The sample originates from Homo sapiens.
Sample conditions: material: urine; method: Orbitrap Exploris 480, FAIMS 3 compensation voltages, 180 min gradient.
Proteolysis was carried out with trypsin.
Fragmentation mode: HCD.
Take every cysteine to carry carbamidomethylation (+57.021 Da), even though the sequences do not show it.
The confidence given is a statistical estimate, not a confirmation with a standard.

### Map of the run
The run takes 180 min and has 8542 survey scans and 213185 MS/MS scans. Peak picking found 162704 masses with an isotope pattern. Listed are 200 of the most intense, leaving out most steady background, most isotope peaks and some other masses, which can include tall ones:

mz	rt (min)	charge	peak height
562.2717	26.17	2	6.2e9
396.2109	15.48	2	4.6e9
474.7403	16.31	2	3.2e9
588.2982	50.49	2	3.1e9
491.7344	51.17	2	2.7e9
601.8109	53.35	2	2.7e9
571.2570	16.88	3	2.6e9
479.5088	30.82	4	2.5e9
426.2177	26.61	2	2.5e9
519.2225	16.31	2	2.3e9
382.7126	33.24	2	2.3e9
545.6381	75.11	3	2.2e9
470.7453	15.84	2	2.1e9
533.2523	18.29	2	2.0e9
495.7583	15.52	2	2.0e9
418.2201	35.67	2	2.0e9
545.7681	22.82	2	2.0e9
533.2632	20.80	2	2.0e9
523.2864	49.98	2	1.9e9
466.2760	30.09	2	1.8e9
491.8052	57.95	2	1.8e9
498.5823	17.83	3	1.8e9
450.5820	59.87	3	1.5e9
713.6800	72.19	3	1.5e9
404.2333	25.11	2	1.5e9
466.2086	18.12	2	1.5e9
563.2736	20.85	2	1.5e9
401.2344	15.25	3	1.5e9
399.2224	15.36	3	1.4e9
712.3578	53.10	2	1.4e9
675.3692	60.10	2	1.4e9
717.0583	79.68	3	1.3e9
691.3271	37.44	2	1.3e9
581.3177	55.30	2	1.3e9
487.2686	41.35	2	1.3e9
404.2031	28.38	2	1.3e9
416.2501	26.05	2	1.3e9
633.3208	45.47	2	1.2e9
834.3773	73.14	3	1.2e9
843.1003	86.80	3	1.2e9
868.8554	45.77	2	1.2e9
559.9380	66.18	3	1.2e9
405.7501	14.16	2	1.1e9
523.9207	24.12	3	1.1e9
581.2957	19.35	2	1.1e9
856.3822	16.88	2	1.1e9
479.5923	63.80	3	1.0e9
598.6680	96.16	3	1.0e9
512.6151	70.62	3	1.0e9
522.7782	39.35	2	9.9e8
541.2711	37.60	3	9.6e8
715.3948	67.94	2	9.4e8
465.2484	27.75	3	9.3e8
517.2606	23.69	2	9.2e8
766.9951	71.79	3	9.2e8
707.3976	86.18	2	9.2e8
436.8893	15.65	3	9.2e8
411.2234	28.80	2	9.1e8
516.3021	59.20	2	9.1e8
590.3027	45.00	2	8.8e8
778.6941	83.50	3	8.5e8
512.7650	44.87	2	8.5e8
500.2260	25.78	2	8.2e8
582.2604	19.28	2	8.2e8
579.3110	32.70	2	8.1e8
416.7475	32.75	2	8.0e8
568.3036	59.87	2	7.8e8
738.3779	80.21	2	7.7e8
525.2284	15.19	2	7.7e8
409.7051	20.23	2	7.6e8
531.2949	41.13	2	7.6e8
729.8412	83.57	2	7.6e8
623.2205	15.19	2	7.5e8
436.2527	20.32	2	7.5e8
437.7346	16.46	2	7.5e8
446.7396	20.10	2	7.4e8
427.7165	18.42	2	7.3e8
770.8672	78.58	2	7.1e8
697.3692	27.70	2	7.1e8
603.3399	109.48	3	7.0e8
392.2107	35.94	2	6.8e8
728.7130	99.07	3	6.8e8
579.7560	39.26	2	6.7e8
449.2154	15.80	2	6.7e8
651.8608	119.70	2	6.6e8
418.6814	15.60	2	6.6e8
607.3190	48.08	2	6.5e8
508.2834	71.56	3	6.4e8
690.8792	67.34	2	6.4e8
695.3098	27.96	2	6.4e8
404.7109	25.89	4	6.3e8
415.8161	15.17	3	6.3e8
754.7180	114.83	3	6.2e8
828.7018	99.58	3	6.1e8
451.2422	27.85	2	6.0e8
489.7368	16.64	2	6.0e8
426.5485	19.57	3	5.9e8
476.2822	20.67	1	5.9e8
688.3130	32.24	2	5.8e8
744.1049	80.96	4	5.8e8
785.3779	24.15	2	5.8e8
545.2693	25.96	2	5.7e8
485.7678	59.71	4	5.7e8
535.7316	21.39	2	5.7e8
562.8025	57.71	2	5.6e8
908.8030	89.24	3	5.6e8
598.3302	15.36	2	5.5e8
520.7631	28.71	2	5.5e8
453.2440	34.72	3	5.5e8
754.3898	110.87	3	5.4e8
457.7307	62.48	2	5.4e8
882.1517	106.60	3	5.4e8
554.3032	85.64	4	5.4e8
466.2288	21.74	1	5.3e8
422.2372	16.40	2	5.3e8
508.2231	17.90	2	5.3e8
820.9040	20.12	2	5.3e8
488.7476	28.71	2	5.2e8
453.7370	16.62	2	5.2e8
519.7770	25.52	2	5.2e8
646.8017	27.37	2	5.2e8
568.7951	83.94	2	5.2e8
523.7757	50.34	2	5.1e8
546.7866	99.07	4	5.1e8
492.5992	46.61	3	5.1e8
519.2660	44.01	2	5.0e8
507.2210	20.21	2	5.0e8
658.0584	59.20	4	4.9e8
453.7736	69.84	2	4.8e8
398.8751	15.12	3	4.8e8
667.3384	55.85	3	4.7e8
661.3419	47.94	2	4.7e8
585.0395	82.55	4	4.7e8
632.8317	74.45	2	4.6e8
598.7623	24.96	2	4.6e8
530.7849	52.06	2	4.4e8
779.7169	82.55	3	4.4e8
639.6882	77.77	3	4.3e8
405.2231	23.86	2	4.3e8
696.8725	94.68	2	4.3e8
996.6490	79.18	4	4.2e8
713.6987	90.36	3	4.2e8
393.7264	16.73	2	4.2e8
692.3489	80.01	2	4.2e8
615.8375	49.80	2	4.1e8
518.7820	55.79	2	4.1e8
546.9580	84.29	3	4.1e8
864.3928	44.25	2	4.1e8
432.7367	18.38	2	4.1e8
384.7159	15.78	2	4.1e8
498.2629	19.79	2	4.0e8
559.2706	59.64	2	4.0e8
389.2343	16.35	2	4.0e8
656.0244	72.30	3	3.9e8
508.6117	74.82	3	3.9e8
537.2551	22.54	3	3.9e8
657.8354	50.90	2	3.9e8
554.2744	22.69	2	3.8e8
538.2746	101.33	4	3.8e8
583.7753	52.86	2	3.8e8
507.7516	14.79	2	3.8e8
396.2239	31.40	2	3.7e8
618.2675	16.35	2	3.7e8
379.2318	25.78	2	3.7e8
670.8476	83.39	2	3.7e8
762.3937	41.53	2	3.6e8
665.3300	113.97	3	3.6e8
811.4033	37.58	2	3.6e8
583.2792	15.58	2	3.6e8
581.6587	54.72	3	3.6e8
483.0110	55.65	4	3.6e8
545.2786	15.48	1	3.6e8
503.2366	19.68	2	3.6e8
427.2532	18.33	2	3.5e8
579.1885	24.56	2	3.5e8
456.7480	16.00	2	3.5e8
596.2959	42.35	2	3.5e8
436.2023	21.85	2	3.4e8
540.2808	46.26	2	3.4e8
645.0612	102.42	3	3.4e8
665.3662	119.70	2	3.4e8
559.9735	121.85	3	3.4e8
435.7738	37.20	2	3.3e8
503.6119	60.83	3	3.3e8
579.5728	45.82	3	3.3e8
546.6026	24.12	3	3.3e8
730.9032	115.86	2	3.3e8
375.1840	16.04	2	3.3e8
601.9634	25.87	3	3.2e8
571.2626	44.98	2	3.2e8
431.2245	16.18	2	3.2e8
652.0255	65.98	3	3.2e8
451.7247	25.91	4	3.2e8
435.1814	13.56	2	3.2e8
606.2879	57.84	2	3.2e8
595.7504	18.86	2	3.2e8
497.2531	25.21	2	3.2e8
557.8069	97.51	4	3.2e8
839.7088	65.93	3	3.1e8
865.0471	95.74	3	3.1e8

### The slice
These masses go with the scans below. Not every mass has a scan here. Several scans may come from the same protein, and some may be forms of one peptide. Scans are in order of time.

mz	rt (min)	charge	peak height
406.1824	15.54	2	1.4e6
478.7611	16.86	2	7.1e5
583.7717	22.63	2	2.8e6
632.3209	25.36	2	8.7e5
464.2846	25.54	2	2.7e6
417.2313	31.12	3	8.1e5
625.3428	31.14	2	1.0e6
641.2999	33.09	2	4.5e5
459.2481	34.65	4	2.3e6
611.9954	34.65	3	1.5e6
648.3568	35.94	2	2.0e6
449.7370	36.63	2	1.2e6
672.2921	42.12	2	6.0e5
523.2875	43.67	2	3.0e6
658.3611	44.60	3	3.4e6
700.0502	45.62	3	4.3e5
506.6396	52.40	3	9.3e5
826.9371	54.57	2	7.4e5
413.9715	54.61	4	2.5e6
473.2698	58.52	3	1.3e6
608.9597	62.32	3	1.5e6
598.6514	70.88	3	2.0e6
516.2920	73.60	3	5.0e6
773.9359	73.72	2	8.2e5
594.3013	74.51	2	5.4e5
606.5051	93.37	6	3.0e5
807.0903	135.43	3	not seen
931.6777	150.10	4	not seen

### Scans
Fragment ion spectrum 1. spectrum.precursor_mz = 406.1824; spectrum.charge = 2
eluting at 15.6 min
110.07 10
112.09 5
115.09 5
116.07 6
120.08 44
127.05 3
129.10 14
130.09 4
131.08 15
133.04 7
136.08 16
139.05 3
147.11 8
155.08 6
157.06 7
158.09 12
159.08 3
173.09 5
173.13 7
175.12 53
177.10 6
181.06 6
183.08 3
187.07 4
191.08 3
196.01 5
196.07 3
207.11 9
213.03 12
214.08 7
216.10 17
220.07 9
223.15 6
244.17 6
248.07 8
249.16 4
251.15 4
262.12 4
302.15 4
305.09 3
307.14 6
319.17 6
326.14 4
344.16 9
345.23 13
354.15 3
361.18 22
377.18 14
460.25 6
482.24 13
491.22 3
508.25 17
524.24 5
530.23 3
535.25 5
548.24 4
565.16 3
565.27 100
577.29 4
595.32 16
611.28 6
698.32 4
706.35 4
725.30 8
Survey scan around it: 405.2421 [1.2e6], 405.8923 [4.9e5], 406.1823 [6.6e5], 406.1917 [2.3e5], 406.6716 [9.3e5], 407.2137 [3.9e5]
Best hit: EASFSDR [95%]
Protein: Matrix-remodeling-associated protein 5 (MXRA5, Q9NR99)
Fragment assignments: 175.12 [y1] | 120.08 [immonium F] | 377.18 [y3] | 158.09 [y1-NH3] | 611.28 [y5] | 173.09 [a2] | 112.09 [immonium R-NH3] | 524.24 [y4] | 183.08 [b2-H2O]

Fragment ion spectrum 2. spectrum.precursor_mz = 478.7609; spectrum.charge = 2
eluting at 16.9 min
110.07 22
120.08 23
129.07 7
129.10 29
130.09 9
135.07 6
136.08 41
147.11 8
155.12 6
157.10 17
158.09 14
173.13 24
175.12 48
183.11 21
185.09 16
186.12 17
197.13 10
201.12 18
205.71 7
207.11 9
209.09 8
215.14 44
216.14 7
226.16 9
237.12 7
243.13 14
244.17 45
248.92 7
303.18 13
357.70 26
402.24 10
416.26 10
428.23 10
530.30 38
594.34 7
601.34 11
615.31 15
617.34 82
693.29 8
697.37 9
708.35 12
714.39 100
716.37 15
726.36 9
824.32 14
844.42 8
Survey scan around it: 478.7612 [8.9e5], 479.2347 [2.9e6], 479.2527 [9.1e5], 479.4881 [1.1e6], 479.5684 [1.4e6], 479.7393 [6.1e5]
Best hit: IEPSGAVQR [99%]
Protein: Matrix-remodeling-associated protein 5 (MXRA5, Q9NR99)
Fragment assignments: 714.39 [y7] | 617.34 [y6] | 175.12 [y1] | 215.14 [a2] | 530.30 [y5] | 357.70 [y7^2] | 157.10 [internal PS-CO] | 185.09 [internal PS] | 243.13 [b2] | 158.09 [y1-NH3] | 303.18 [y2] | 402.24 [y3] | 697.37 [y7-NH3] | 129.07 [internal GA]

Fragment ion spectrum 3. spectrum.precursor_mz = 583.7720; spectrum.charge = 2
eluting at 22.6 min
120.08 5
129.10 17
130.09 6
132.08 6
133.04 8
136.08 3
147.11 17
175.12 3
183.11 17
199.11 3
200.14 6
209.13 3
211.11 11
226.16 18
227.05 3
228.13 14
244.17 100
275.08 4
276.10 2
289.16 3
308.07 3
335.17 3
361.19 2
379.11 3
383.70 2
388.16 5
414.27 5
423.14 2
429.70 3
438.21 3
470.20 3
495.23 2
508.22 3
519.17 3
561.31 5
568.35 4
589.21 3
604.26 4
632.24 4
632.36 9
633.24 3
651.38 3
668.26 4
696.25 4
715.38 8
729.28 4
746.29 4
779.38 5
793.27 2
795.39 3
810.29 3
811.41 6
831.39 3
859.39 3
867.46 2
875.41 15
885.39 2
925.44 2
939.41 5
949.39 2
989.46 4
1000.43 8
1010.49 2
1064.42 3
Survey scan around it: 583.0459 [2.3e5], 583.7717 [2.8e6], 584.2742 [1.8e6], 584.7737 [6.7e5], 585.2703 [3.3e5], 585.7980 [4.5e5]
Best hit: LNCM[+15.9949]AM[+15.9949]GIPK [99%]
Protein: Matrix-remodeling-associated protein 5 (MXRA5, Q9NR99)
Fragment assignments: 244.17 [y2] | 226.16 [y2-H2O] | 147.11 [y1] | 129.10 [y1-H2O] | 875.41 [y8-CH4SO] | 228.13 [b2] | 211.11 [b2-NH3] | 715.38 [y7-CH4SO] | 133.04 [immonium C(cam)] | 130.09 [y1-NH3] | 200.14 [a2] | 561.31 [y5] | 779.38 [y7] | 414.27 [y4] | 388.16 [b3] | 939.41 [y8] | 746.29 [b7-CH4SO] | 275.08 [internal NC] | 568.35 [y6-CH4SO] | 989.46 [y9-CH4SO] | 438.21 [y8-CH4SO^2] | 589.21 [b5-NH3] | 308.07 [internal CM[+15.9949]] | 810.29 [b7] | 379.11 [internal CM[+15.9949]A] | 470.20 [y8^2] | 793.27 [b7-NH3] | 276.10 [internal AM[+15.9949]G] | 423.14 [internal M[+15.9949]AM[+15.9949]G]

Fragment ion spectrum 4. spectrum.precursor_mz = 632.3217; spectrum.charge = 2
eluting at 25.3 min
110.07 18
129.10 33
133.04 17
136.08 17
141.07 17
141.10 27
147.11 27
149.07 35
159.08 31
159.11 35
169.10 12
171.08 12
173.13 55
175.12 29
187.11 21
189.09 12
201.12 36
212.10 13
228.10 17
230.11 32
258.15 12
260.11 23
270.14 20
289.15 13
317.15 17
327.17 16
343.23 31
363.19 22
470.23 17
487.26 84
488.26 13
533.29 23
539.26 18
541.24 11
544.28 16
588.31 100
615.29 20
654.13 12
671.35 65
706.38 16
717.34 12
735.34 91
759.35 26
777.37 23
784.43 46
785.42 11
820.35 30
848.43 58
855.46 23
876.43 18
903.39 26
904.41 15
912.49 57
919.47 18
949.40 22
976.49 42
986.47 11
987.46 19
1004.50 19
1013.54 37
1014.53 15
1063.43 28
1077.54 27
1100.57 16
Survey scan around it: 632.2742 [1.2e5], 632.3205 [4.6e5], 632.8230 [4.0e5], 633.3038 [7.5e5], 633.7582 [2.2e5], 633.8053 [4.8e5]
Best hit: VSTGALM[+15.9949]TPNTR [99%]
Protein: Matrix-remodeling-associated protein 5 (MXRA5, Q9NR99)
Fragment assignments: 588.31 [y5] | 735.34 [y6] | 487.26 [y4] | 671.35 [y6-CH4SO] | 848.43 [y7] | 912.49 [y9-CH4SO] | 784.43 [y7-CH4SO] | 976.49 [y9] | 1013.54 [y10-CH4SO] | 159.11 [a2] | 230.11 [internal TGA] | 175.12 [y1] | 1077.54 [y10] | 187.11 [b2] | 270.14 [b3-H2O] | 919.47 [y8] | 539.26 [y10^2] | 317.15 [internal STGA] | 470.23 [y4-NH3] | 1100.57 [y11-CH4SO] | 327.17 [b4-H2O] | 212.10 [internal TGA-H2O] | 717.34 [y6-H2O] | 169.10 [b2-H2O]

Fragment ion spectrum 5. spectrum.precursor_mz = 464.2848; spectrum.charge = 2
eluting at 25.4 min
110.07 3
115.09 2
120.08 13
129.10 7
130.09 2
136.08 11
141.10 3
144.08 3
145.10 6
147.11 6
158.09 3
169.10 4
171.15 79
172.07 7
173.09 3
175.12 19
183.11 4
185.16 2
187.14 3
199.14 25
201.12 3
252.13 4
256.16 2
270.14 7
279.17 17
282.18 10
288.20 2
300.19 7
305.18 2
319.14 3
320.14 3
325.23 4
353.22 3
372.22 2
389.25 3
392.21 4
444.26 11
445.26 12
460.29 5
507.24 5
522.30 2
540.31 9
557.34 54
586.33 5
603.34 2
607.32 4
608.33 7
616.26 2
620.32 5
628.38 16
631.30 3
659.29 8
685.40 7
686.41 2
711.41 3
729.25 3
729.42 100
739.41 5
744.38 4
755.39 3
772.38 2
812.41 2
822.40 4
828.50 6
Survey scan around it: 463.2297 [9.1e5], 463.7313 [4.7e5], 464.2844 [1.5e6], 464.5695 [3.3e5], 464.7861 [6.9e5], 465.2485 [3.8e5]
Best hit: VVTAPATIR [99%]
Protein: Matrix-remodeling-associated protein 5 (MXRA5, Q9NR99)
Fragment assignments: 729.42 [y7] | 171.15 [a2] | 557.34 [y5] | 199.14 [b2] | 175.12 [y1] | 279.17 [y5^2] | 628.38 [y6] | 282.18 [b3-H2O] | 540.31 [y5-NH3] | 270.14 [internal TAP] | 300.19 [b3] | 828.50 [y8] | 145.10 [internal TA-CO] | 460.29 [y4] | 169.10 [internal AP] | 252.13 [internal TAP-H2O] | 183.11 [internal VT-H2O] | 711.41 [y7-H2O] | 173.09 [internal TA] | 201.12 [internal VT] | 141.10 [internal AP-CO] | 389.25 [y3] | 158.09 [y1-NH3] | 353.22 [b4-H2O] | 372.22 [y3-NH3] | 288.20 [y2]

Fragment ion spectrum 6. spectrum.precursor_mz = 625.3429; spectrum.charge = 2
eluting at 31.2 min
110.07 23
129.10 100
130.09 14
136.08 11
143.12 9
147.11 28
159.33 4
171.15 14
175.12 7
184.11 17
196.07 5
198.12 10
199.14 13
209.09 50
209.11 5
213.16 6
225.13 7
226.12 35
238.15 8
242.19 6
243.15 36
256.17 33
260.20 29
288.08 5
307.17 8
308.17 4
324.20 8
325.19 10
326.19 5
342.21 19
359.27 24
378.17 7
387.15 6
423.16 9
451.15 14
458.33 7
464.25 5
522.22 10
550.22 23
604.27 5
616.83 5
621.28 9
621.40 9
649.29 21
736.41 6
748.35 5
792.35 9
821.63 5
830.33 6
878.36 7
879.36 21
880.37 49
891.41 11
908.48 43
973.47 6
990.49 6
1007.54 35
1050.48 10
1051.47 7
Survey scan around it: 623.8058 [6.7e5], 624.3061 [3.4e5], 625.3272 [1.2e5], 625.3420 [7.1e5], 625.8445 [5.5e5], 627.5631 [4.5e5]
Best hit: NKVGDDYVVLK [99%]
Protein: Matrix-remodeling-associated protein 5 (MXRA5, Q9NR99)
Fragment assignments: 129.10 [y1-H2O] | 908.48 [y8] | 243.15 [b2] | 226.12 [b2-NH3] | 1007.54 [y9] | 260.20 [y2] | 147.11 [y1] | 359.27 [y3] | 342.21 [b3] | 130.09 [y1-NH3] | 451.15 [internal GDDY] | 136.08 [immonium Y] | 891.41 [b8] | 325.19 [b3-NH3] | 792.35 [b7] | 621.40 [y5] | 324.20 [b3-H2O] | 458.33 [y4] | 225.13 [b2-H2O] | 378.17 [internal DYV] | 990.49 [b9] | 387.15 [internal VGDD] | 242.19 [y2-H2O] | 973.47 [b9-NH3] | 288.08 [internal GDD] | 616.83 [parent-NH3^2]

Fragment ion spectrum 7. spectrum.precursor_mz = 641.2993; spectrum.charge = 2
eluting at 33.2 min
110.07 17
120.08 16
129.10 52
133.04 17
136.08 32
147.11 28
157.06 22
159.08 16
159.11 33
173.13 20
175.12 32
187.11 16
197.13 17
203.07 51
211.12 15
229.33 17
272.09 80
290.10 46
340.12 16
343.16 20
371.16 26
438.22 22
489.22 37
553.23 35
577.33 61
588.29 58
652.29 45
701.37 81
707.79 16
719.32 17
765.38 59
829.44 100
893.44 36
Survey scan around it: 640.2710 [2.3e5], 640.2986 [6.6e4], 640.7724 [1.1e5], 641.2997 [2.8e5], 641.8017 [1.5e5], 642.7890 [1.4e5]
Best hit: SDSVQLVCM[+15.9949]AR [99%]
Protein: Matrix-remodeling-associated protein 5 (MXRA5, Q9NR99)
Fragment assignments: 829.44 [y7-CH4SO] | 272.09 [b3-H2O] | 765.38 [y6] | 588.29 [y5-CH4SO] | 203.07 [b2] | 290.10 [b3] | 652.29 [y5] | 893.44 [y7] | 553.23 [y4] | 175.12 [y1] | 371.16 [b4-H2O] | 133.04 [immonium C(cam)]

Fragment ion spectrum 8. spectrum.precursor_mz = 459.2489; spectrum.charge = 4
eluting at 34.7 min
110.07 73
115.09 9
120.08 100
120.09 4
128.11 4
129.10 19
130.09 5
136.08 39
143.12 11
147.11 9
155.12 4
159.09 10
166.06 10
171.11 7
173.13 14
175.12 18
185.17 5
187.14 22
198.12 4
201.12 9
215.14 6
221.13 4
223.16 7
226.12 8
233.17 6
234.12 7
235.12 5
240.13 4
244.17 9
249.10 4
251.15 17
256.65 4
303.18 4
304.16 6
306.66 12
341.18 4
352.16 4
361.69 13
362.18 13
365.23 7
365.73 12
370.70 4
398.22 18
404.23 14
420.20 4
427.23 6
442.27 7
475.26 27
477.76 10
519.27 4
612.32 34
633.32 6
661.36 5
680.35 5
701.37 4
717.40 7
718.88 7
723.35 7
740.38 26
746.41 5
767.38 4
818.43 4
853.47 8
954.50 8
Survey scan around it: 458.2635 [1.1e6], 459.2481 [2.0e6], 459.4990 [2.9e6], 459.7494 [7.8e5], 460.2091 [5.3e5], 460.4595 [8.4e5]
Best hit: FLHPQGSLTIQHATQR [99%]
Protein: Matrix-remodeling-associated protein 5 (MXRA5, Q9NR99)
Fragment assignments: 120.08 [immonium F] | 110.07 [immonium H] | 612.32 [y5] | 475.26 [y4] | 740.38 [y6] | 187.14 [internal LT-CO] | 398.22 [b3] | 175.12 [y1] | 251.15 [internal LH] | 404.23 [y3] | 173.13 [internal SL-CO] | 361.69 [y6-H2O^2] | 362.18 [y6-NH3^2] | 306.66 [y5^2] | 477.76 [y8^2] | 201.12 [internal SL] | 954.50 [y8] | 853.47 [y7] | 226.12 [internal PQ] | 223.16 [internal LH-CO] | 718.88 [y13^2] | 723.35 [y6-NH3] | 233.17 [a2] | 215.14 [internal LT] | 427.23 [y7^2] | 680.35 [b6] | 235.12 [internal HP] | 661.36 [y12-H2O^2] | 198.12 [internal PQ-CO] | 767.38 [b7] | 370.70 [y6^2] | 303.18 [y2]

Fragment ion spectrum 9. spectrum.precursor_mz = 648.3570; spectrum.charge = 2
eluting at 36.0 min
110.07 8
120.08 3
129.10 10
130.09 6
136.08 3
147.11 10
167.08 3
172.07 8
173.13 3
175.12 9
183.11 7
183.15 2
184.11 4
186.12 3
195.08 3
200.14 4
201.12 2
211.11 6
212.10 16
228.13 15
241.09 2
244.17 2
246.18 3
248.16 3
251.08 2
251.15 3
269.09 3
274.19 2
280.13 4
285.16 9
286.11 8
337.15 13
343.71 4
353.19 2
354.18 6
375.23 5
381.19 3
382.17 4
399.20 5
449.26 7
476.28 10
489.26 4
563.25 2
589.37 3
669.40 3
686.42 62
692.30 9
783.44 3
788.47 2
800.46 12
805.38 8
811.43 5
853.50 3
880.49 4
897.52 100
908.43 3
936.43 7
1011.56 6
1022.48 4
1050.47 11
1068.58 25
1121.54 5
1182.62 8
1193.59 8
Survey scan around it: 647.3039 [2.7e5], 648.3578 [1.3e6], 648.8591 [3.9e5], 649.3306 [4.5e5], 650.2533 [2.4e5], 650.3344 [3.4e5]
Best hit: INGNPNPITTVR [99%]
Protein: Matrix-remodeling-associated protein 5 (MXRA5, Q9NR99)
Fragment assignments: 897.52 [y8] | 686.42 [y6] | 1068.58 [y10] | 212.10 [internal NP] | 228.13 [b2] | 800.46 [y7] | 476.28 [y4] | 285.16 [b3] | 175.12 [y1] | 286.11 [internal NGN] | 1182.62 [y11] | 172.07 [internal NG] | 183.11 [internal TV-H2O] | 449.26 [y8^2] | 211.11 [b2-NH3] | 1011.56 [y9] | 375.23 [y3] | 399.20 [b4] | 343.71 [y6^2] | 184.11 [internal NP-CO] | 200.14 [a2] | 382.17 [b4-NH3] | 880.49 [y8-NH3] | 173.13 [internal TV-CO] | 381.19 [b4-H2O] | 669.40 [y6-NH3] | 783.44 [y7-NH3] | 589.37 [y5] | 274.19 [y2] | 201.12 [internal TV]

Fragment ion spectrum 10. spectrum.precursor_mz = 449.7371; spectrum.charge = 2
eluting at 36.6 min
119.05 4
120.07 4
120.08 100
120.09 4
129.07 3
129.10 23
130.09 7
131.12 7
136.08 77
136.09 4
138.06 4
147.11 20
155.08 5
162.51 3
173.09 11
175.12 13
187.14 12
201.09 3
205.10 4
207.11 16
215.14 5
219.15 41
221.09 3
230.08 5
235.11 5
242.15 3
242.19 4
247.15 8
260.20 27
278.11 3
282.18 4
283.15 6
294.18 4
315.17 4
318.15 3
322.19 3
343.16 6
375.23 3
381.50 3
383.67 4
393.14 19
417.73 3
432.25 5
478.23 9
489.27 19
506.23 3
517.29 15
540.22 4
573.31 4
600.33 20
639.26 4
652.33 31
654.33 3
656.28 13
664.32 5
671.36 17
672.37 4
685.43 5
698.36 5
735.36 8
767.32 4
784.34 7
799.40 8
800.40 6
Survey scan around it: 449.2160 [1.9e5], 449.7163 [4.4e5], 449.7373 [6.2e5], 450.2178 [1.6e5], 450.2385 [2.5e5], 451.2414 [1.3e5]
Best hit: VFYGGDLK [99%]
Protein: Matrix-remodeling-associated protein 5 (MXRA5, Q9NR99)
Fragment assignments: 120.08 [immonium F] | 136.08 [immonium Y] | 219.15 [a2] | 652.33 [y6] | 260.20 [y2] | 129.10 [y1-H2O] | 147.11 [y1] | 489.27 [y5] | 393.14 [internal YGGD] | 247.15 [b2] | 799.40 [y7] | 130.09 [y1-NH3] | 343.16 [internal GGDL] | 230.08 [internal GGD] | 432.25 [y4] | 242.19 [y2-H2O] | 375.23 [y3] | 221.09 [internal YG] | 278.11 [internal YGG]

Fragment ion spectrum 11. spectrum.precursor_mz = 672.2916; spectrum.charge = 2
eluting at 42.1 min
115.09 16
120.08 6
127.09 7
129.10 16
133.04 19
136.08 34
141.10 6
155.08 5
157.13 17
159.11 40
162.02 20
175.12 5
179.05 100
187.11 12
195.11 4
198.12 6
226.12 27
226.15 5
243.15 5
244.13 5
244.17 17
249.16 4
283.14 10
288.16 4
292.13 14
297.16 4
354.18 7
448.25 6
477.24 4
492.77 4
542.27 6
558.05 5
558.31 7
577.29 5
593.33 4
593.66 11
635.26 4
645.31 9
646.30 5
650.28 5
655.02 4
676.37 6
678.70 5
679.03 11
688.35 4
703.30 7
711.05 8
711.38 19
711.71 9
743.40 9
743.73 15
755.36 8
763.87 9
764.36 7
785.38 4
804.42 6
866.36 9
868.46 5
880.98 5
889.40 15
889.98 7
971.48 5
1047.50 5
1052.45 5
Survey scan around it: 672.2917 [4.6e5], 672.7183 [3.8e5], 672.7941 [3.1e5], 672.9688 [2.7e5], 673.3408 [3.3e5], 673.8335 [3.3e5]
Best hit: SVTDKDAGDYLC [99%]
Protein: Matrix-remodeling-associated protein 5 (MXRA5, Q9NR99)
Fragment assignments: 179.05 [y1] | 159.11 [a2] | 136.08 [immonium Y] | 133.04 [immonium C(cam)] | 889.40 [b9] | 292.13 [y2] | 187.11 [b2] | 646.30 [b6] | 1052.45 [b10] | 288.16 [b3]

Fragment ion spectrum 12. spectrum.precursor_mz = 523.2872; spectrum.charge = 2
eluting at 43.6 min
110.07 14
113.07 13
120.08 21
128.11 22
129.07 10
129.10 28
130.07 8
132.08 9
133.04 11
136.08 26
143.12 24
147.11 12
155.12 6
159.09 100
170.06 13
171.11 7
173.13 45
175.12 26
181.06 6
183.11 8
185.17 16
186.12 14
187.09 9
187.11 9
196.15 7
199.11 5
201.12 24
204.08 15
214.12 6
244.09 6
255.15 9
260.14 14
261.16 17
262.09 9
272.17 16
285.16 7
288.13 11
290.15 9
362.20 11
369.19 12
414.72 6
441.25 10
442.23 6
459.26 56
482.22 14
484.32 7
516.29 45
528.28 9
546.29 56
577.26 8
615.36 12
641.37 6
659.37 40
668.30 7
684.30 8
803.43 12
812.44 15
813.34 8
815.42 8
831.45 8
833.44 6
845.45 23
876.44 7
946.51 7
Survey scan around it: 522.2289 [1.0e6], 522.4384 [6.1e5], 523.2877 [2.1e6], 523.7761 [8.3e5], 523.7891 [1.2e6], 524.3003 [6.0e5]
Best hit: VTWLSPTNK [99%]
Protein: Matrix-remodeling-associated protein 5 (MXRA5, Q9NR99)
Fragment assignments: 159.09 [immonium W] | 459.26 [y4] | 546.29 [y5] | 173.13 [a2] | 659.37 [y6] | 129.10 [y1-H2O] | 201.12 [b2] | 845.45 [y7] | 261.16 [y2] | 260.14 [internal TW-CO] | 369.19 [b3-H2O] | 147.11 [y1] | 362.20 [y3] | 288.13 [internal TW] | 441.25 [y4-H2O] | 528.28 [y5-H2O] | 183.11 [b2-H2O] | 171.11 [internal PT-CO] | 442.23 [y4-NH3] | 641.37 [y6-H2O] | 414.72 [y7-NH3^2] | 199.11 [internal PT]

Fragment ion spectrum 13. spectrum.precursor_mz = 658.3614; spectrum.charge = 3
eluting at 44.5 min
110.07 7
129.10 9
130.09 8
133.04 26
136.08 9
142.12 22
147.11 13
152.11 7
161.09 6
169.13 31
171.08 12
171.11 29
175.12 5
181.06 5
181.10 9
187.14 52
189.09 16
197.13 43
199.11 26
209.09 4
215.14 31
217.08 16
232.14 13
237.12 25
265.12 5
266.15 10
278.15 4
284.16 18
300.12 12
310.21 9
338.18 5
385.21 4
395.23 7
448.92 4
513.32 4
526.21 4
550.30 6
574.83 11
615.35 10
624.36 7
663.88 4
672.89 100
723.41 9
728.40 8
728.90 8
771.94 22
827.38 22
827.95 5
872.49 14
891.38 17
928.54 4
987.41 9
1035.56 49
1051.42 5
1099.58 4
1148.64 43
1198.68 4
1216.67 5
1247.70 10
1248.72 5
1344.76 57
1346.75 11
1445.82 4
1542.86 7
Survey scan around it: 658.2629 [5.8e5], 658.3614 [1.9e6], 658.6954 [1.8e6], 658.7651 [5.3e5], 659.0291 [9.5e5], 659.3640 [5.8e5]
Best hit: ITSEPTPVIYTRPGNTVK [99%]
Protein: Matrix-remodeling-associated protein 5 (MXRA5, Q9NR99)
Fragment assignments: 672.89 [y12^2] | 1344.76 [y12] | 187.14 [a2] | 1035.56 [y9] | 197.13 [b2-H2O] | 1148.64 [y10] | 215.14 [b2] | 171.11 [internal PT-CO] | 199.11 [internal PT] | 237.12 [internal YT-CO] | 771.94 [y14^2] | 284.16 [b3-H2O] | 217.08 [internal SE] | 189.09 [internal TS] | 872.49 [y8] | 147.11 [y1] | 171.08 [internal TS-H2O] | 574.83 [y10^2] | 615.35 [y6] | 1247.70 [y11] | 129.10 [y1-H2O] | 723.41 [y13^2] | 181.10 [internal PT-H2O] | 310.21 [internal PVI] | 136.08 [immonium Y] | 728.90 [b13^2+i] | 130.09 [y1-NH3] | 728.40 [b13^2] | 395.23 [internal PTPV] | 624.36 [y11^2] | 1542.86 [y14] | 161.09 [internal TS-CO] | 827.95 [y15-NH3^2] | 265.12 [internal YT] | 663.88 [y12-H2O^2] | 1445.82 [y13]

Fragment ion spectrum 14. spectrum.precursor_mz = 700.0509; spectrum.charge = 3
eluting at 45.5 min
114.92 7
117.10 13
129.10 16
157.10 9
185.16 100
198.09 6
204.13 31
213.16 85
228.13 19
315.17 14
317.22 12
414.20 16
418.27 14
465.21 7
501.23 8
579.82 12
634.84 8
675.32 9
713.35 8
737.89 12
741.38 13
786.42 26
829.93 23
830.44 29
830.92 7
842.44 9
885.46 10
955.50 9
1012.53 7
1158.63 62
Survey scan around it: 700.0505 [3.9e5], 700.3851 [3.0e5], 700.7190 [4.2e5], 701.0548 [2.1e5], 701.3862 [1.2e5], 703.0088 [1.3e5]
Best hit: VLVQSPSTQPAEKDTVTIGK [90%]
Protein: Matrix-remodeling-associated protein 5 (MXRA5, Q9NR99)
Fragment assignments: 185.16 [a2] | 213.16 [b2] | 1158.63 [y11] | 204.13 [y2] | 830.44 [y16^2+i] | 786.42 [y15^2] | 829.93 [y16^2] | 228.13 [internal VQ] | 129.10 [y1-H2O] | 414.20 [internal PSTQ] | 418.27 [y4] | 315.17 [internal VQS] | 737.89 [y14^2] | 317.22 [y3] | 579.82 [y11^2] | 885.46 [y17-NH3^2] | 634.84 [y12-H2O^2]

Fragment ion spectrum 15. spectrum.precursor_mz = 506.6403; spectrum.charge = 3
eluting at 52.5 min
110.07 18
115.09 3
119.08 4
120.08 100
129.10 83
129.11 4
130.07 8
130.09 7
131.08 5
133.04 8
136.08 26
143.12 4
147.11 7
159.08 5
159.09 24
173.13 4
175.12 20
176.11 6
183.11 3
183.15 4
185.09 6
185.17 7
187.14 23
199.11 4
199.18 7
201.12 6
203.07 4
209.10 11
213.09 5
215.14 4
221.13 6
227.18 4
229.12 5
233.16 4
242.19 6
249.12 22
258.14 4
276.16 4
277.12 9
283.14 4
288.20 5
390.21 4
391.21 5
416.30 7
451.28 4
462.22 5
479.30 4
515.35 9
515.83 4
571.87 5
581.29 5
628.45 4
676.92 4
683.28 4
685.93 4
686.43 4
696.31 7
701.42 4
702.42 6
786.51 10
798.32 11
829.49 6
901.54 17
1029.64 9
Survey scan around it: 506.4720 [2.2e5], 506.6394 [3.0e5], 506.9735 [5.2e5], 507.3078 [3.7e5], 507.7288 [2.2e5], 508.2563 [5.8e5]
Best hit: FEVLKN[+0.9840]GTLVIRK [98%]
Protein: Matrix-remodeling-associated protein 5 (MXRA5, Q9NR99)
Fragment assignments: 120.08 [immonium F] | 129.10 [y1-H2O] | 249.12 [a2] | 901.54 [y8] | 277.12 [b2] | 1029.64 [y9] | 416.30 [y3] | 147.11 [y1] | 130.09 [y1-NH3] | 571.87 [y10^2] | 451.28 [y8^2] | 628.45 [y5] | 686.43 [y12^2+i] | 129.11 [immonium R] | 676.92 [y12-H2O^2] | 685.93 [y12^2]

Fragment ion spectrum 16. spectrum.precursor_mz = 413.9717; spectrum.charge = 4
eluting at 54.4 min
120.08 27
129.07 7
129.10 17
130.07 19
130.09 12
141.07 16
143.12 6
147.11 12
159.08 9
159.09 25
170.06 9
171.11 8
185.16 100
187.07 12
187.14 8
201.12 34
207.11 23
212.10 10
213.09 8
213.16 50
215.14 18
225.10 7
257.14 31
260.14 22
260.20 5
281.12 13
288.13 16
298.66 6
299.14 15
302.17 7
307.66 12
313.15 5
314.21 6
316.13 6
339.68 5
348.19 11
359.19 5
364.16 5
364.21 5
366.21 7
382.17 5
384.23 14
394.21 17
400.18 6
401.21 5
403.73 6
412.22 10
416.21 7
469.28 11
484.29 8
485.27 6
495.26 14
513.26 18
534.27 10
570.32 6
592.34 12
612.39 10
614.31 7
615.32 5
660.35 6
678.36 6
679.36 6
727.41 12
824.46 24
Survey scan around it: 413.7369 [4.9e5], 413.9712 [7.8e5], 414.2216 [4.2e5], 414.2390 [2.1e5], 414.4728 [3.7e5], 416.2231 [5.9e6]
Best hit: ADITWELPDKSHLK [99%]
Protein: Matrix-remodeling-associated protein 5 (MXRA5, Q9NR99)
Fragment assignments: 159.09 [immonium W] | 824.46 [y7] | 129.10 [y1-H2O] | 147.11 [y1] | 130.09 [y1-NH3] | 187.07 [b2] | 727.41 [y6] | 469.28 [y8^2] | 612.39 [y5] | 159.08 [a2] | 484.29 [y4] | 403.73 [y7-H2O^2] | 260.20 [y2] | 364.21 [y6^2] | 401.21 [b4]

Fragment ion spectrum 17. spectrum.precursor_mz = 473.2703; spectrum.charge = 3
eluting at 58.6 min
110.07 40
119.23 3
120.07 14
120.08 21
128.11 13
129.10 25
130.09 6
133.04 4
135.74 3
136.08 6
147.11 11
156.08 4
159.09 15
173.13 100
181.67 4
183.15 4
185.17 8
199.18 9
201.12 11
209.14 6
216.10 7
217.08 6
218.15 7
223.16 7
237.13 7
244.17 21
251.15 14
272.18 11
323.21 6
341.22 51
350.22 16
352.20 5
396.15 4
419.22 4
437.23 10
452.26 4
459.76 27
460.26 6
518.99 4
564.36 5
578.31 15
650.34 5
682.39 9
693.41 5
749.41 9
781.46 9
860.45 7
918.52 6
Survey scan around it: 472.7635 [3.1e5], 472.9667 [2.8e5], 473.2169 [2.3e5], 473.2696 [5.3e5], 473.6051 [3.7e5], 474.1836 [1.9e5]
Best hit: TVWIHVNVQPPK [99%]
Protein: Matrix-remodeling-associated protein 5 (MXRA5, Q9NR99)
Fragment assignments: 173.13 [a2] | 341.22 [y3] | 110.07 [immonium H] | 459.76 [y8^2] | 129.10 [y1-H2O] | 244.17 [y2] | 350.22 [internal IHV] | 159.09 [immonium W] | 251.15 [internal IH] | 201.12 [b2] | 147.11 [y1] | 437.23 [internal WIH] | 682.39 [y6] | 781.46 [y7] | 237.13 [internal HV] | 223.16 [internal IH-CO] | 209.14 [internal HV-CO] | 918.52 [y8] | 130.09 [y1-NH3] | 323.21 [y3-H2O]

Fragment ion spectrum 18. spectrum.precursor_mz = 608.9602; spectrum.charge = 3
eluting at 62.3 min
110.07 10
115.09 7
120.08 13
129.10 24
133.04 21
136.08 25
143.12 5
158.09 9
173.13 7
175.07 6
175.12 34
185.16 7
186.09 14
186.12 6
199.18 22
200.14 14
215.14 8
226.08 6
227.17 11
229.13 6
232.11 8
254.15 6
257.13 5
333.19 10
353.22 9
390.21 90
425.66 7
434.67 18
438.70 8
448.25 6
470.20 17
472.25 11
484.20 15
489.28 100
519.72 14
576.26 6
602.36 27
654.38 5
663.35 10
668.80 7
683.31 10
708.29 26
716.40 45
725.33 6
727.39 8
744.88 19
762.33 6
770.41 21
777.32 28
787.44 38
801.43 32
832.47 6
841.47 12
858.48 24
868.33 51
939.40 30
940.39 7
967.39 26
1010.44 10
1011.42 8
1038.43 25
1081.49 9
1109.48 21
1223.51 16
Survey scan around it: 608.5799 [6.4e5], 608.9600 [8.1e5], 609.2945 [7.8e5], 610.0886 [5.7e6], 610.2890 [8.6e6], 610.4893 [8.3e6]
Best hit: DSGRYECVAANLVGSAR [99%]
Protein: Matrix-remodeling-associated protein 5 (MXRA5, Q9NR99)
Fragment assignments: 489.28 [y5] | 390.21 [y4] | 868.33 [b7] | 716.40 [y7] | 787.44 [y8] | 175.12 [y1] | 939.40 [a8] | 602.36 [y6] | 708.29 [b6] | 967.39 [b8] | 136.08 [immonium Y] | 1038.43 [b9] | 858.48 [y9] | 770.41 [y8-NH3] | 1109.48 [b10] | 133.04 [immonium C(cam)] | 434.67 [b7^2] | 1223.51 [b11] | 484.20 [b8^2] | 519.72 [b9^2] | 186.09 [internal AN] | 472.25 [y5-NH3] | 333.19 [y3] | 1010.44 [a9] | 158.09 [y1-NH3] | 668.80 [b12^2] | 425.66 [b7-H2O^2] | 175.07 [a2] | 229.13 [y2-NH3] | 257.13 [internal AAN]

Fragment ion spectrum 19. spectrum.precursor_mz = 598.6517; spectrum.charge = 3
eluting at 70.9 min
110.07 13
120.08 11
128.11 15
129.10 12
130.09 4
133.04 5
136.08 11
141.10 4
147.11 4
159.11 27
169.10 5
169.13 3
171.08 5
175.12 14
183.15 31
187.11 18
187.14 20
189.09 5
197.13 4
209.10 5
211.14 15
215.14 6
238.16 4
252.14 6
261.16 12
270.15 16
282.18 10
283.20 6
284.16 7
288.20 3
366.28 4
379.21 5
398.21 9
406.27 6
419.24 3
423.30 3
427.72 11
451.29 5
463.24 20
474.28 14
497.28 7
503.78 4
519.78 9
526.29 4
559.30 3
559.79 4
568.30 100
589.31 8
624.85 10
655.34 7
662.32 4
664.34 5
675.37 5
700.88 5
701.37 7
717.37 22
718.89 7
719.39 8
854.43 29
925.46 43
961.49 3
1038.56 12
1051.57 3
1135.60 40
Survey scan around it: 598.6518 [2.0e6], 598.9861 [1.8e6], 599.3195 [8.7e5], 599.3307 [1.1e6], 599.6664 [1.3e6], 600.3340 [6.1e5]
Best hit: IPHYSNGRLPFFTNK with an M+3 precursor [35%]; or another sequence or form [65%]
Protein: Matrix-remodeling-associated protein 5 (MXRA5, Q9NR99), if the peptide is right
Fragment assignments: 568.30 [b10^2] | 925.46 [b8] | 1135.60 [b10] | 183.15 [a2] | 463.24 [b8^2] | 211.14 [b2] | 110.07 [immonium H] | 1038.56 [b9] | 129.10 [y1-H2O] | 261.16 [y2] | 120.08 [immonium F] | 136.08 [immonium Y] | 519.78 [b9^2] | 130.09 [y1-NH3] | 147.11 [y1] | 559.79 [b10-NH3^2] | 559.30 [b10-H2O^2]

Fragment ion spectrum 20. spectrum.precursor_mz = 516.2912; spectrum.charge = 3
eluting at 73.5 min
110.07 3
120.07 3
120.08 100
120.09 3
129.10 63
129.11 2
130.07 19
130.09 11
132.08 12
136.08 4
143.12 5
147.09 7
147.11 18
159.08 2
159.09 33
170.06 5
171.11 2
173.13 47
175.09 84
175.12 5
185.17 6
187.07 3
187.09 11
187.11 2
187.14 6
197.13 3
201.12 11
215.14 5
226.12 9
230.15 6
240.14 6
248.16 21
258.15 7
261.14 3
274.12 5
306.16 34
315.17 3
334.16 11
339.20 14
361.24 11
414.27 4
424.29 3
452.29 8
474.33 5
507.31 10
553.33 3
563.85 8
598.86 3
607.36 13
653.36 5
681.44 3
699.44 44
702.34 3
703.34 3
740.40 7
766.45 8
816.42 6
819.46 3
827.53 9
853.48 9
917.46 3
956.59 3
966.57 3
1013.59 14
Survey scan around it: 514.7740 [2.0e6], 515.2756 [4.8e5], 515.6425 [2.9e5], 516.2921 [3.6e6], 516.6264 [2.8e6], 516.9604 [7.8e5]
Best hit: FWSLGEKPQILTK [99%]
Protein: Matrix-remodeling-associated protein 5 (MXRA5, Q9NR99)
Fragment assignments: 120.08 [immonium F] | 129.10 [y1-H2O] | 173.13 [internal SL-CO] | 699.44 [y6] | 306.16 [a2] | 159.09 [immonium W] | 248.16 [y2] | 147.11 [y1] | 339.20 [internal PQI] | 1013.59 [y9] | 607.36 [y11^2] | 334.16 [b2] | 361.24 [y3] | 130.09 [y1-NH3] | 201.12 [internal SL] | 507.31 [y9^2] | 226.12 [internal PQ] | 827.53 [y7] | 452.29 [internal PQIL] | 563.85 [y10^2] | 258.15 [internal EK] | 230.15 [y2-H2O] | 240.14 [internal EK-H2O] | 187.14 [internal LT-CO] | 274.12 [internal WS] | 474.33 [y4] | 215.14 [internal LT] | 143.12 [internal LG-CO] | 414.27 [y7^2] | 956.59 [y8] | 681.44 [y6-H2O] | 702.34 [b6-H2O] | 197.13 [internal LT-H2O] | 315.17 [internal GEK] | 553.33 [internal PQILT] | 598.86 [y11-NH3^2] | 171.11 [internal LG]

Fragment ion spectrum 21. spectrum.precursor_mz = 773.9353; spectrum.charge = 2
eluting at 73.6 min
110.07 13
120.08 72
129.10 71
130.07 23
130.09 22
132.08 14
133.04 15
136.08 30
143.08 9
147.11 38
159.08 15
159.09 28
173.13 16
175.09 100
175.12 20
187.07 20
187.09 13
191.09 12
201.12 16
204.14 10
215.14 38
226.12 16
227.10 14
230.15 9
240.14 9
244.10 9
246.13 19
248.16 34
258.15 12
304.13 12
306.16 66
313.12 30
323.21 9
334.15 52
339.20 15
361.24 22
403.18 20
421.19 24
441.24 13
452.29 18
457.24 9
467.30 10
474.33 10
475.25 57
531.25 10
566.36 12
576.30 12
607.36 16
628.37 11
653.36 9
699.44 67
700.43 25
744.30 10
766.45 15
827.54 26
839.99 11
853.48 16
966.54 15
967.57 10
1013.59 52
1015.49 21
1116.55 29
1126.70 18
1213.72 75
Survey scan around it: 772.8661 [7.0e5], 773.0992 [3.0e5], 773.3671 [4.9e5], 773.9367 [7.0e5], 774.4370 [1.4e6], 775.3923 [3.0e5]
Same neutral mass as scan 20, at another charge and at about the same time. Shared peaks include that scan's y1, y2, y3, y4, y6, y7, y9 and y11^2.
Best hit: FWSLGEKPQILTK [99%]
Protein: Matrix-remodeling-associated protein 5 (MXRA5, Q9NR99)
Fragment assignments: 1213.72 [y11] | 120.08 [immonium F] | 129.10 [y1-H2O] | 699.44 [y6] | 306.16 [a2] | 334.15 [b2] | 1013.59 [y9] | 215.14 [internal LT] | 147.11 [y1] | 248.16 [y2] | 159.09 [immonium W] | 827.54 [y7] | 421.19 [b3] | 130.09 [y1-NH3] | 361.24 [y3] | 187.07 [internal GE] | 403.18 [b3-H2O] | 452.29 [internal PQIL] | 1126.70 [y10] | 226.12 [internal PQ] | 201.12 [internal SL] | 173.13 [internal SL-CO] | 607.36 [y11^2] | 159.08 [internal GE-CO] | 339.20 [internal PQI] | 258.15 [internal EK] | 474.33 [y4] | 230.15 [y2-H2O] | 240.14 [internal EK-H2O]

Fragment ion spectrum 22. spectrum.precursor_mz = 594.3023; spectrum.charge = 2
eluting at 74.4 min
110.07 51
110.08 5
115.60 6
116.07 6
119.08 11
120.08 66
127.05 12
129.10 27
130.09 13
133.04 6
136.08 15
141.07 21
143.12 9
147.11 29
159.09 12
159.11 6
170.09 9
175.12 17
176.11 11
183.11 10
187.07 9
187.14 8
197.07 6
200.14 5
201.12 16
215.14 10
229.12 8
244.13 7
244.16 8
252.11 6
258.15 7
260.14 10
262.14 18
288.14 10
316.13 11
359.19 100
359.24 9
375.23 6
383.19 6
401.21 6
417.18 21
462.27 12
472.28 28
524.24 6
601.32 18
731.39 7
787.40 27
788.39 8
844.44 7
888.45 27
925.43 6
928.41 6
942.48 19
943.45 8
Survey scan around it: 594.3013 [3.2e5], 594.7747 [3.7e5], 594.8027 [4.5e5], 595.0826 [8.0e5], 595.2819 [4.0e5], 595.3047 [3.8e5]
Compared with scan 16, this peptide measures about 465.27 Da lighter. Recurring here: scan 16's b2, b4 and y1. Moved by the same mass: scan 16's y6 to 262.14 (y2 here), y7 to 359.19 (y3 here).
Best hit: ADITWELPDK [99%]
Protein: Matrix-remodeling-associated protein 5 (MXRA5, Q9NR99)
Fragment assignments: 359.19 [y3] | 147.11 [y1] | 472.28 [y4] | 129.10 [y1-H2O] | 787.40 [y6] | 888.45 [y7] | 417.18 [internal TWE] | 601.32 [y5] | 262.14 [y2] | 130.09 [y1-NH3] | 159.09 [immonium W] | 187.07 [b2] | 244.13 [y2-H2O] | 401.21 [b4] | 383.19 [b4-H2O]

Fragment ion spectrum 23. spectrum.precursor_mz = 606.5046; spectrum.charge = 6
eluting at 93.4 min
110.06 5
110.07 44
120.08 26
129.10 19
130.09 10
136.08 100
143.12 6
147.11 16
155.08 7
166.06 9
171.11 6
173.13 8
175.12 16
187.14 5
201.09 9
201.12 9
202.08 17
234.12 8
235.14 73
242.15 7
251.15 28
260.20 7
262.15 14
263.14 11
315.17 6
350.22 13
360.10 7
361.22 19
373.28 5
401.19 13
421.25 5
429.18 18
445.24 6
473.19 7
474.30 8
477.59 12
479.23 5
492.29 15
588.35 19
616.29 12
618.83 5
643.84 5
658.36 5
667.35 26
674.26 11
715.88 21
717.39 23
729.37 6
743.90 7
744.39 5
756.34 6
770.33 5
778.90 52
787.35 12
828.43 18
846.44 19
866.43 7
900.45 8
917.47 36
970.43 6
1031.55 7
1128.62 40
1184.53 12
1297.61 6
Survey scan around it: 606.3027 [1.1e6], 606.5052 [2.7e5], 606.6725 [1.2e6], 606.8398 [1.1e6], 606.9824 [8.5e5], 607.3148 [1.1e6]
Best hit: LHVAALPPVIHQEKLEN[+0.9840]ISLPPGLSIHIHCTAK [70%]; or LHVAALPPVIHQ[+0.9840]EKLENISLPPGLSIHIHCTAK [20%]
Protein: Matrix-remodeling-associated protein 5 (MXRA5, Q9NR99)
Fragment assignments (first sequence): 110.07 [immonium H] | 1128.62 [y31^3] | 251.15 [b2] | 667.35 [y12^2] | 715.88 [y13^2] | 129.10 [y1-H2O] | 147.11 [y1] | 492.29 [b5] | 350.22 [b3] | 616.29 [y5] | 477.59 [y13^3] | 130.09 [y1-NH3] | 201.12 [y2-NH3] | 242.15 [internal VAA] | 866.43 [y7] | 729.37 [y6] | 445.24 [y12^3] | 479.23 [y4] | 421.25 [b4] | 658.36 [y12-H2O^2] | 618.83 [y11^2]

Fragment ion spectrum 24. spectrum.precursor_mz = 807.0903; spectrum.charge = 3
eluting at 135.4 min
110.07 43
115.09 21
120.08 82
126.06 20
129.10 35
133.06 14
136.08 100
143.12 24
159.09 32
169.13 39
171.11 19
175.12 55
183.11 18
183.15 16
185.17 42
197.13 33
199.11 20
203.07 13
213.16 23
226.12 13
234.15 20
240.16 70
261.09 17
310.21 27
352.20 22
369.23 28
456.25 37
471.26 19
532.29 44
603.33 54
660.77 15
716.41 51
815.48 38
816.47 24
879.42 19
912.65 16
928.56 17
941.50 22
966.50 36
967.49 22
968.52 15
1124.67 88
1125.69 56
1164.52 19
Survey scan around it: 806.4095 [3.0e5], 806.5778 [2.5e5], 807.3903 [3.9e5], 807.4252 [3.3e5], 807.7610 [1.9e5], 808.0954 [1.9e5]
Best hit: METEYGPSVTSIPVIVIAYPPR [90%]
Protein: Matrix-remodeling-associated protein 5 (MXRA5, Q9NR99)
Fragment assignments: 136.08 [immonium Y] | 1124.67 [y10] | 175.12 [y1] | 603.33 [y5] | 716.41 [y6] | 532.29 [y4] | 815.48 [y7] | 369.23 [y3] | 310.21 [internal IPV] | 352.20 [y3-NH3] | 928.56 [y8] | 261.09 [b2]

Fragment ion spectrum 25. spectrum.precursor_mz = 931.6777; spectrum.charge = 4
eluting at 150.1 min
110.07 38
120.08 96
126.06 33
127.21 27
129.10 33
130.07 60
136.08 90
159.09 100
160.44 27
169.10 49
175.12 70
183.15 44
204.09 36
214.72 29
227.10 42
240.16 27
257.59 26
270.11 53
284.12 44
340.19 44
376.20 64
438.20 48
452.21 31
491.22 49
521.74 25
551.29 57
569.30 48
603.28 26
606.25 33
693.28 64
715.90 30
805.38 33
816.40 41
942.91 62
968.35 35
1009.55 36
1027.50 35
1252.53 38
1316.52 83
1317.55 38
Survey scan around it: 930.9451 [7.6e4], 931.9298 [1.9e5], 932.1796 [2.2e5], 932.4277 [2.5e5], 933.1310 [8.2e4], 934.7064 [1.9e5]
Best hit: VDCVATGLPNPEISWSLPDGSLVNSFM[+15.9949]QSDDSGGR [90%]
Protein: Matrix-remodeling-associated protein 5 (MXRA5, Q9NR99)
Fragment assignments: 159.09 [immonium W] | 120.08 [immonium F] | 1316.52 [y12] | 175.12 [y1] | 376.20 [y4] | 693.28 [y7] | 942.91 [y18^2] | 551.29 [internal PNPEI] | 270.11 [internal PDG] | 491.22 [y5] | 438.20 [internal PNPE] | 569.30 [internal PDGSLV] | 340.19 [internal PEI] | 816.40 [b8] | 1027.50 [b10] | 606.25 [y6]

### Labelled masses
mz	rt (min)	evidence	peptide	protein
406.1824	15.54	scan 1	EASFSDR	MXRA5
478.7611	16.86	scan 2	IEPSGAVQR	MXRA5
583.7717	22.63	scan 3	LNCM[+15.9949]AM[+15.9949]GIPK	MXRA5
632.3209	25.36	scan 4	VSTGALM[+15.9949]TPNTR	MXRA5
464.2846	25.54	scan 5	VVTAPATIR	MXRA5
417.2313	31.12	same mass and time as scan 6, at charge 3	NKVGDDYVVLK	MXRA5
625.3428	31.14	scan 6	NKVGDDYVVLK	MXRA5
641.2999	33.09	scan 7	SDSVQLVCM[+15.9949]AR	MXRA5
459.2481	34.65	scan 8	FLHPQGSLTIQHATQR	MXRA5
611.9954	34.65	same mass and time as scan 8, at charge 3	FLHPQGSLTIQHATQR	MXRA5
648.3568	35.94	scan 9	INGNPNPITTVR	MXRA5
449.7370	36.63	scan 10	VFYGGDLK	MXRA5
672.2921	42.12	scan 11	SVTDKDAGDYLC	MXRA5
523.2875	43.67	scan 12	VTWLSPTNK	MXRA5
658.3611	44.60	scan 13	ITSEPTPVIYTRPGNTVK	MXRA5
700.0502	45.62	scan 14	VLVQSPSTQPAEKDTVTIGK	MXRA5
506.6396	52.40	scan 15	FEVLKN[+0.9840]GTLVIRK	MXRA5
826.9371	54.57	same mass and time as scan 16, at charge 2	ADITWELPDKSHLK	MXRA5
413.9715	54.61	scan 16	ADITWELPDKSHLK	MXRA5
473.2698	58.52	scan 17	TVWIHVNVQPPK	MXRA5
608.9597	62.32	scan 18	DSGRYECVAANLVGSAR	MXRA5
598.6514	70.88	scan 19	IPHYSNGRLPFFTNK with an M+3 precursor (only a guess)	MXRA5, if the peptide is right
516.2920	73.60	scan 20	FWSLGEKPQILTK	MXRA5
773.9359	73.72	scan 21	FWSLGEKPQILTK	MXRA5
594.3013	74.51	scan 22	ADITWELPDK	MXRA5
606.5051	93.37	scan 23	LHVAALPPVIHQEKLEN[+0.9840]ISLPPGLSIHIHCTAK (uncertain)	MXRA5
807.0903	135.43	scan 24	METEYGPSVTSIPVIVIAYPPR	MXRA5
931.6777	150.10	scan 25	VDCVATGLPNPEISWSLPDGSLVNSFM[+15.9949]QSDDSGGR	MXRA5

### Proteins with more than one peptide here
- Scans 1, 2, 3, 4, 5, 6, 7, 8, 9, 10, 11, 12, 13, 14, 15, 16, 17, 18, 20, 21, 22, 23, 24 and 25: 23 peptides of Matrix-remodeling-associated protein 5 (MXRA5, Q9NR99). These scans cover residues 479-487, 570-589, 1846-1858, 1890-1901, 1905-1917, 2014-2020, 2040-2072, 2116-2132, 2210-2221, 2225-2235, 2255-2297, 2341-2349, 2378-2386, 2430-2453, 2511-2521, 2713-2776 and 2788-2803 of its 2828 residues. Scan 19 may belong here too.